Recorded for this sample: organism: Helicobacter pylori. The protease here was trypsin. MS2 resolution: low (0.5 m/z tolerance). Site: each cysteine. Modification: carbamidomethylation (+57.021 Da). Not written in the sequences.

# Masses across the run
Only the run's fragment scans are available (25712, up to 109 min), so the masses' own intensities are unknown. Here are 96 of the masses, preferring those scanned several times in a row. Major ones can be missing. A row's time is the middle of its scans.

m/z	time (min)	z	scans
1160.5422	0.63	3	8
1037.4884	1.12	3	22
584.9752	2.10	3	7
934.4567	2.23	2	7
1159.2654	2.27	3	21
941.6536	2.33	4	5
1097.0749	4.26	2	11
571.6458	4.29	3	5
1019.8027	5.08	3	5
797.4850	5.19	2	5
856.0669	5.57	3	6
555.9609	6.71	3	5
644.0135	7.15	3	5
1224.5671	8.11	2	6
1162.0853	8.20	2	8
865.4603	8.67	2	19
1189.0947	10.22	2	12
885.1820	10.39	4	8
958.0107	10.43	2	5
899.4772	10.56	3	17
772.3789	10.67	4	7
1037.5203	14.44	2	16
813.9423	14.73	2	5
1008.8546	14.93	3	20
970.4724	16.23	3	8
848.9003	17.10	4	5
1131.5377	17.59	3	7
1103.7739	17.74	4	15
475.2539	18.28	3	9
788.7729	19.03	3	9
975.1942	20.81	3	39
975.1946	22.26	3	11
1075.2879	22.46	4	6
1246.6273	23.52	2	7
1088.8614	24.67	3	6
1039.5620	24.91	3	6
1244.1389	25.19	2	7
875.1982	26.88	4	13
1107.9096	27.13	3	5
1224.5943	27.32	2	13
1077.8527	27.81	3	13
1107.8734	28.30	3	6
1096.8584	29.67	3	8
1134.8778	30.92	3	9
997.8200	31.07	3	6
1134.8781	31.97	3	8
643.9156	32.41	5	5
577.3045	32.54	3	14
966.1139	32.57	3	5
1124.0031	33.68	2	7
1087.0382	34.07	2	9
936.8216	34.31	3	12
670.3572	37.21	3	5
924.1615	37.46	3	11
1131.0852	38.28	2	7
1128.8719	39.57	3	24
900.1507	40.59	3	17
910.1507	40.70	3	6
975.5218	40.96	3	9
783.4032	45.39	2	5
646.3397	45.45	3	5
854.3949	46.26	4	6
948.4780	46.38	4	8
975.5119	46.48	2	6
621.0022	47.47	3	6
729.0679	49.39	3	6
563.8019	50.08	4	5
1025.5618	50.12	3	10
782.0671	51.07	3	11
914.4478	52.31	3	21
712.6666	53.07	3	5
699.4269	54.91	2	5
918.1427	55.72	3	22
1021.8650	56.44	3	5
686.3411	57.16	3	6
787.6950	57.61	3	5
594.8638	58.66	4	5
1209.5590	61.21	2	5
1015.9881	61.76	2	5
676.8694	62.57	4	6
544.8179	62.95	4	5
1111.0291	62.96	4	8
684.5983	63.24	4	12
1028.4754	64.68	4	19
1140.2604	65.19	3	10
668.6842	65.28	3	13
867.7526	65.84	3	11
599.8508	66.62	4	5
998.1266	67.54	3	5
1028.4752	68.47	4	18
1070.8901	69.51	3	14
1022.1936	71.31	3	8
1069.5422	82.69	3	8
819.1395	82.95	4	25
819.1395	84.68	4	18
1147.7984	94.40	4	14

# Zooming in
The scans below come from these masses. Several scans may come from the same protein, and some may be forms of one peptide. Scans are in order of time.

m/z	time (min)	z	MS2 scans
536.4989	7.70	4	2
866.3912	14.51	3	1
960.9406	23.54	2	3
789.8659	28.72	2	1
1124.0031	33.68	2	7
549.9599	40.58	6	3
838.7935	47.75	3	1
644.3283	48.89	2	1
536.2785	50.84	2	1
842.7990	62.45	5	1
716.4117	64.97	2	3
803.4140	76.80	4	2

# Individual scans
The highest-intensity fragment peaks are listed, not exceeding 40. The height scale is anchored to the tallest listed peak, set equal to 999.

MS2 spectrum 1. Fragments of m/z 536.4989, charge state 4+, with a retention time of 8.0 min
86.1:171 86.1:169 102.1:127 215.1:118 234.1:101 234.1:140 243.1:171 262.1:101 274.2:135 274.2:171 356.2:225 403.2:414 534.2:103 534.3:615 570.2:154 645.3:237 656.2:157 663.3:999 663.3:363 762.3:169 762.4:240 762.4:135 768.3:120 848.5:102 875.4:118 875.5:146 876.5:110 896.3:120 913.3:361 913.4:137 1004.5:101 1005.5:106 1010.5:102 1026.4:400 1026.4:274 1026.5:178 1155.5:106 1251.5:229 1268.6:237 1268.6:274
Candidate sequences:
#1 MADKRCIQEVFESLCQK isolated at M+1	0.25
#2 MADKRCIQ(+0.98)EVFESLCQK	0.15
#3 none of these	0.60
The extra dalton could be deamidation or an isotope peak.
Protein: D-lactate dehydrogenase (cytochrome) (HGK51_05840, A0ABD7CDB4), if the peptide is right
Marked peaks for the leading candidate:
86.1 171 imm. L/I
86.1 169 unknown
102.1 127 unknown
215.1 118 unknown
234.1 101 unknown
234.1 140 unknown
243.1 171 unknown
262.1 101 unknown
274.2 135 unknown
274.2 171 unknown
356.2 225 unknown
403.2 414 unknown
534.2 103 unknown
534.3 615 unknown
570.2 154 y9^2 or b14^3
645.3 237 unknown
656.2 157 unknown
663.3 999 unknown
663.3 363 unknown
762.3 169 unknown
762.4 240 b6
762.4 135 unknown
768.3 120 unknown
848.5 102 unknown
875.4 118 unknown
875.5 146 b7
876.5 110 unknown
896.3 120 unknown
913.3 361 y14^2
913.4 137 unknown
1004.5 101 unknown
1005.5 106 unknown
1010.5 102 y8
1026.4 400 unknown
1026.4 274 unknown
1026.5 178 unknown
1155.5 106 unknown
1251.5 229 unknown
1268.6 237 unknown
1268.6 274 unknown

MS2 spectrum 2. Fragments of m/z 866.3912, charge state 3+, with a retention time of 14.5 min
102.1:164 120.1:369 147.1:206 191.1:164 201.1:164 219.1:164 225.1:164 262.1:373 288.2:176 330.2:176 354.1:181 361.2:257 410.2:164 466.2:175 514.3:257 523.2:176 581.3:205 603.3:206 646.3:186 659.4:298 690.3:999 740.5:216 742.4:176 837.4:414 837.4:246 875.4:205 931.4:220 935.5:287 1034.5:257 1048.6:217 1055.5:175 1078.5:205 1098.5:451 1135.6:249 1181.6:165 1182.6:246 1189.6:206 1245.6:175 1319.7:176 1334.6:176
Candidate sequences:
#1 AFFDSNSNNALGLFNM(+15.99)FSGNAVSR isolated at M+1	0.90
Protein: Protein translocase subunit SecY (secY, O25879)
Marked peaks:
102.1 164 unknown
120.1 369 imm. F
147.1 206 unknown
191.1 164 a2
201.1 164 b2-18
219.1 164 b2
225.1 164 unknown
262.1 373 y2
288.2 176 unknown
330.2 176 unknown
354.1 181 unknown
361.2 257 y3
410.2 164 unknown
466.2 175 unknown
514.3 257 unknown
523.2 176 unknown
581.3 205 unknown
603.3 206 y6
646.3 186 unknown
659.4 298 unknown
690.3 999 y7
740.5 216 unknown
742.4 176 unknown
837.4 414 y8
837.4 246 unknown
875.4 205 unknown
931.4 220 unknown
935.5 287 unknown
1034.5 257 unknown
1048.6 217 unknown
1055.5 175 unknown
1078.5 205 unknown
1098.5 451 y10
1135.6 249 unknown
1181.6 165 b11
1182.6 246 unknown
1189.6 206 y22^2
1245.6 175 y11
1319.7 176 unknown
1334.6 176 b13-17

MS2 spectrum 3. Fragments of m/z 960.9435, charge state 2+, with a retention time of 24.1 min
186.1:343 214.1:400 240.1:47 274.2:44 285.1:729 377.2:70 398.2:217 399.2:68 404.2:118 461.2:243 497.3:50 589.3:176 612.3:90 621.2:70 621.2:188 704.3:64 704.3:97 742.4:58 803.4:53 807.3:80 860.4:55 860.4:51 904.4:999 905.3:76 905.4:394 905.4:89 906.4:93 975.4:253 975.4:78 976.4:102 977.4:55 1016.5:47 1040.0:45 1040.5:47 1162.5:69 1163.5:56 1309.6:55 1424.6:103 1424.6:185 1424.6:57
Candidate sequences: no confident match

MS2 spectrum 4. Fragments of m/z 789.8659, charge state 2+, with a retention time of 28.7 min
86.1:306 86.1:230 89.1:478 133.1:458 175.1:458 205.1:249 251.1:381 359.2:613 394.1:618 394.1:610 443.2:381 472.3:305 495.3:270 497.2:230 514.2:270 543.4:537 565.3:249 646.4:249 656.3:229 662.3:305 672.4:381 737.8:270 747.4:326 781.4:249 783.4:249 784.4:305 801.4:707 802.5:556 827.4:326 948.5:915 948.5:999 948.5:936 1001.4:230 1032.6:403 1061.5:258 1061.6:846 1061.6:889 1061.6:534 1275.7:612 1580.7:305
Candidate sequences:
#1 SSLMQEIKQDDER	0.40
#2 none of these	0.60
Protein: DUF262 domain-containing protein (AA977_04645, A0A1A9HCK6), if the peptide is right
Marked peaks:
86.1 306 imm. L/I
86.1 230 unknown
89.1 478 unknown
133.1 458 unknown
175.1 458 y1 or b2
205.1 249 unknown
251.1 381 unknown
359.2 613 unknown
394.1 618 unknown
394.1 610 unknown
443.2 381 unknown
472.3 305 unknown
495.3 270 unknown
497.2 230 unknown
514.2 270 unknown
543.4 537 unknown
565.3 249 unknown
646.4 249 y10^2
656.3 229 unknown
662.3 305 y5
672.4 381 unknown
737.8 270 y12-18^2 or y12-17^2
747.4 326 unknown
781.4 249 unknown
783.4 249 unknown
784.4 305 unknown
801.4 707 unknown
802.5 556 unknown
827.4 326 unknown
948.5 915 unknown
948.5 999 unknown
948.5 936 unknown
1001.4 230 unknown
1032.6 403 y8
1061.5 258 unknown
1061.6 846 unknown
1061.6 889 unknown
1061.6 534 unknown
1275.7 612 b11
1580.7 305 unknown

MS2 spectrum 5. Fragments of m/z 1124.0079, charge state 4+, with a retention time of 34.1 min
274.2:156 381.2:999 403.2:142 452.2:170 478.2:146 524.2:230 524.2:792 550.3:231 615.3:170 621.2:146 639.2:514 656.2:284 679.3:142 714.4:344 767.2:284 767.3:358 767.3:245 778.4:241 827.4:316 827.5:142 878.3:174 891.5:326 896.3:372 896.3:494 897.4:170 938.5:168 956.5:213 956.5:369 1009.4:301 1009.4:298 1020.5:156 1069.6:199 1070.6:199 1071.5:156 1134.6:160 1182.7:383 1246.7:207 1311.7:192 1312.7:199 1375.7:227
Candidate sequences: none found

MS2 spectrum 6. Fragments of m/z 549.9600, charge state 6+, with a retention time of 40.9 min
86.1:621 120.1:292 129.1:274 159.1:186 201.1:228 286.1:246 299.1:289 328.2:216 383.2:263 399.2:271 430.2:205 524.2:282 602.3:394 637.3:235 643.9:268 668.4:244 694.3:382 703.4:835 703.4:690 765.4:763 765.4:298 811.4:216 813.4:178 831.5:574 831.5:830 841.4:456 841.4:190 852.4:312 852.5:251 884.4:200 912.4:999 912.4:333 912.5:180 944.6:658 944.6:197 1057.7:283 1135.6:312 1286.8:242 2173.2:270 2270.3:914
Candidate sequences: unassigned

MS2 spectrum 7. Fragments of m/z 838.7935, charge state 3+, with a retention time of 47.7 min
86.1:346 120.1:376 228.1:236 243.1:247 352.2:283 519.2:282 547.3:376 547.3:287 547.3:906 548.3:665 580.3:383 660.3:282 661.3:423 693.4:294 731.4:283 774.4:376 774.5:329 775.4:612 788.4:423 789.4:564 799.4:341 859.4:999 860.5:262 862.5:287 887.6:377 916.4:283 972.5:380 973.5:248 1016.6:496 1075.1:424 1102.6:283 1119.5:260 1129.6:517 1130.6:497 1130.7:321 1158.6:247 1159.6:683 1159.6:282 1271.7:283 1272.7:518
Candidate sequences:
#1 VFYHLQAIEGLLNQLNIPFER	0.85
#2 none of these	0.15
Protein: a variant or close relative of Purine-nucleoside phosphorylase (HGK51_01895, A0ABD7CBY2)
Marked peaks:
86.1 346 imm. L/I
120.1 376 imm. F
228.1 236 unknown
243.1 247 unknown
352.2 283 unknown
519.2 282 a4
547.3 376 unknown
547.3 287 unknown
547.3 906 b4
548.3 665 y4
580.3 383 b10^2
660.3 282 b5
661.3 423 y5
693.4 294 unknown
731.4 283 unknown
774.4 376 unknown
774.5 329 unknown
775.4 612 y6
788.4 423 b6
789.4 564 unknown
799.4 341 unknown
859.4 999 b7
860.5 262 b7 M+1
862.5 287 unknown
887.6 377 unknown
916.4 283 unknown
972.5 380 b8
973.5 248 b8 M+1
1016.6 496 y8
1075.1 424 unknown
1102.6 283 unknown
1119.5 260 unknown
1129.6 517 unknown
1130.6 497 y9
1130.7 321 unknown
1158.6 247 b10
1159.6 683 unknown
1159.6 282 unknown
1271.7 283 b11
1272.7 518 unknown

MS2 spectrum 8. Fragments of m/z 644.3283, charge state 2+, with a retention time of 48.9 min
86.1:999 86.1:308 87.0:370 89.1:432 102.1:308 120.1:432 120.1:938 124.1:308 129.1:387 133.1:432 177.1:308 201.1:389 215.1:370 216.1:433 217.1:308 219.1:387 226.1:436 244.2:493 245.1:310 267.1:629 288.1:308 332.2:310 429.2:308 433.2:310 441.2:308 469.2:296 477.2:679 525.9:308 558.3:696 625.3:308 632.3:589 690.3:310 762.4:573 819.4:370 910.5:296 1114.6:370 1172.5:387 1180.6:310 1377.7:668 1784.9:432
Candidate sequences:
#1 FALTGGGTGGHLSI	0.70
#2 none of these	0.30
Protein: UDP-N-acetylglucosamine--N-acetylmuramyl-(pentapeptide) pyrophosphoryl-undecaprenol N-acetylglucosamine transferase (murG, O25770), if the peptide is right
Marked peaks:
86.1 999 imm. L/I
86.1 308 unknown
87.0 370 unknown
89.1 432 unknown
102.1 308 unknown
120.1 432 unknown
120.1 938 unknown
124.1 308 unknown
129.1 387 unknown
133.1 432 unknown
177.1 308 unknown
201.1 389 b2-18
215.1 370 unknown
216.1 433 unknown
217.1 308 unknown
219.1 387 y2 or b2
226.1 436 unknown
244.2 493 unknown
245.1 310 unknown
267.1 629 unknown
288.1 308 unknown
332.2 310 y3 or b3
429.2 308 unknown
433.2 310 b4
441.2 308 unknown
469.2 296 y4
477.2 679 unknown
525.9 308 unknown
558.3 696 unknown
625.3 308 unknown
632.3 589 unknown
690.3 310 unknown
762.4 573 b9
819.4 370 b10
910.5 296 unknown
1114.6 370 unknown
1172.5 387 unknown
1180.6 310 unknown
1377.7 668 unknown
1784.9 432 unknown

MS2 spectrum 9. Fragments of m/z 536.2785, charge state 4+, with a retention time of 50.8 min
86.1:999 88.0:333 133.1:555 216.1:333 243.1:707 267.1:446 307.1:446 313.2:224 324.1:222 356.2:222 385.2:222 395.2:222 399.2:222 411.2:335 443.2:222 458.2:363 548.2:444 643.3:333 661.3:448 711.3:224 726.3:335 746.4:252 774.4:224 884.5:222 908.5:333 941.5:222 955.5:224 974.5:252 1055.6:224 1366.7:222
Candidate sequences:
#1 LEELQKTHTIKSSVCNVR	0.85
#2 LELAQETRALENLQAISDK	0.05
Another sequence also explains some of the peaks.
Protein: Hac prophage II protein (DB721_08830, A0A7Z6SRJ1)
Marked peaks for the leading candidate:
86.1 999 imm. L/I
88.0 333 y1^2
133.1 555 unknown
216.1 333 unknown
243.1 707 b2
267.1 446 unknown
307.1 446 b5^2
313.2 224 unknown
324.1 222 y5^2
356.2 222 unknown
385.2 222 unknown
395.2 222 unknown
399.2 222 unknown
411.2 335 y7^2
443.2 222 unknown
458.2 363 unknown
548.2 444 y4
643.3 333 unknown
661.3 448 b11^2
711.3 224 unknown
726.3 335 unknown
746.4 252 unknown
774.4 224 unknown
884.5 222 unknown
908.5 333 unknown
941.5 222 y16-18^2
955.5 224 unknown
974.5 252 unknown
1055.6 224 unknown
1366.7 222 unknown

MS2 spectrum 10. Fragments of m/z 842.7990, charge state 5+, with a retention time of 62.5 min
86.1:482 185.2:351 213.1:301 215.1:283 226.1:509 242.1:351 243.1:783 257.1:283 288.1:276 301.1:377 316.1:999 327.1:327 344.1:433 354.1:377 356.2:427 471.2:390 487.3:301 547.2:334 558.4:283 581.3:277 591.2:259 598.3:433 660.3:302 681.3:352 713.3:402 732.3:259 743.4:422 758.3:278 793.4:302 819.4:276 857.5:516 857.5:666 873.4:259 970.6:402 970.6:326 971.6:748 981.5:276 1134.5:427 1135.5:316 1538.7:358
Candidate sequences:
#1 NGTASGTSGVTGSNGQTYSQQAIQYLQGQQNILNNAANLLK	0.35
#2 none of these	0.65
Marked peaks:
86.1 482 imm. L/I
185.2 351 unknown
213.1 301 unknown
215.1 283 unknown
226.1 509 unknown
242.1 351 y2-18
243.1 783 unknown
257.1 283 unknown
288.1 276 unknown
301.1 377 unknown
316.1 999 unknown
327.1 327 b4-17
344.1 433 b4
354.1 377 unknown
356.2 427 unknown
471.2 390 b6-17
487.3 301 y4
547.2 334 unknown
558.4 283 y5
581.3 277 unknown
591.2 259 unknown
598.3 433 unknown
660.3 302 unknown
681.3 352 unknown
713.3 402 unknown
732.3 259 unknown
743.4 422 y7
758.3 278 unknown
793.4 302 unknown
819.4 276 unknown
857.5 516 unknown
857.5 666 y8
873.4 259 unknown
970.6 402 y9
970.6 326 unknown
971.6 748 unknown
981.5 276 unknown
1134.5 427 unknown
1135.5 316 unknown
1538.7 358 unknown

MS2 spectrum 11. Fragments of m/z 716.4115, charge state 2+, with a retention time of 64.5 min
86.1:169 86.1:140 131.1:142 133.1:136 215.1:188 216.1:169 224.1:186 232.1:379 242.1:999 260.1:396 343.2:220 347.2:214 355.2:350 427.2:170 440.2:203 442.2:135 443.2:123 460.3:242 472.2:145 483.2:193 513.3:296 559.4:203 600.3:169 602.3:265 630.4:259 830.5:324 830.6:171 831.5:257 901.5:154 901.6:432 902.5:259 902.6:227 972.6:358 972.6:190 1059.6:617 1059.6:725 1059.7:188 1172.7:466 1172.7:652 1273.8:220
Candidate sequences:
#1 KIRNAM(+15.99)LESLLK	0.55
#2 none of these	0.45
Protein: a variant or close relative of ABC transporter ATP-binding protein (F7218_01310, A0A7K1NYM7), if the peptide is right
Marked peaks:
86.1 169 imm. L/I
86.1 140 unknown
131.1 142 unknown
133.1 136 unknown
215.1 188 unknown
216.1 169 unknown
224.1 186 b2-18
232.1 379 unknown
242.1 999 b2
260.1 396 y2
343.2 220 unknown
347.2 214 unknown
355.2 350 unknown
427.2 170 unknown
440.2 203 unknown
442.2 135 unknown
443.2 123 unknown
460.3 242 y4
472.2 145 unknown
483.2 193 unknown
513.3 296 unknown
559.4 203 unknown
600.3 169 unknown
602.3 265 unknown
630.4 259 unknown
830.5 324 unknown
830.6 171 unknown
831.5 257 unknown
901.5 154 unknown
901.6 432 unknown
902.5 259 unknown
902.6 227 unknown
972.6 358 b8
972.6 190 unknown
1059.6 617 unknown
1059.6 725 b9
1059.7 188 unknown
1172.7 466 unknown
1172.7 652 b10
1273.8 220 unknown

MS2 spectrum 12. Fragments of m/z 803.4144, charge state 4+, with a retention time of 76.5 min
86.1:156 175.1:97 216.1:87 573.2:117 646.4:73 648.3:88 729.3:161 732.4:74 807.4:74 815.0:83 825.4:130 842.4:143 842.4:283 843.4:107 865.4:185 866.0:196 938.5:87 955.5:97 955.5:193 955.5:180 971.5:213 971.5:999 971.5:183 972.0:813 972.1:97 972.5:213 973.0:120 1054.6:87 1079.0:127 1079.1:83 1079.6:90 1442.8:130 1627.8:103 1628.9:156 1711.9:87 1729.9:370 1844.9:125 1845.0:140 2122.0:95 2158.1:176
Candidate sequences: unassigned

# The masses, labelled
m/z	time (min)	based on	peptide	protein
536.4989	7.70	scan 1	MADKRCIQEVFESLCQK isolated at M+1 (only a guess)	D-lactate dehydrogenase (cytochrome) (A0ABD7CDB4), if the peptide is right
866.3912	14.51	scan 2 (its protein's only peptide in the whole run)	AFFDSNSNNALGLFNM(+15.99)FSGNAVSR isolated at M+1	secY (rests on one peptide)
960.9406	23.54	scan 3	no label	-
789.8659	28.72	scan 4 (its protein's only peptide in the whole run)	SSLMQEIKQDDER (only a guess)	DUF262 domain-containing protein (A0A1A9HCK6), if the peptide is right (rests on one peptide)
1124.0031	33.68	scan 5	no label	-
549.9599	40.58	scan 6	no label	-
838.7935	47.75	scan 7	VFYHLQAIEGLLNQLNIPFER	a variant or close relative of Purine-nucleoside phosphorylase (A0ABD7CBY2)
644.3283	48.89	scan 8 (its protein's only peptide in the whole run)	FALTGGGTGGHLSI (uncertain)	murG, if the peptide is right (rests on one peptide)
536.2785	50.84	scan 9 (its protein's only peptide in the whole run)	LEELQKTHTIKSSVCNVR	Hac prophage II protein (A0A7Z6SRJ1) (rests on one peptide)
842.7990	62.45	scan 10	NGTASGTSGVTGSNGQTYSQQAIQYLQGQQNILNNAANLLK (only a guess)	-
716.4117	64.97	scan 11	KIRNAM(+15.99)LESLLK (uncertain)	a variant or close relative of ABC transporter ATP-binding protein (A0A7K1NYM7), if the peptide is right
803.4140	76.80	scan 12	no label	-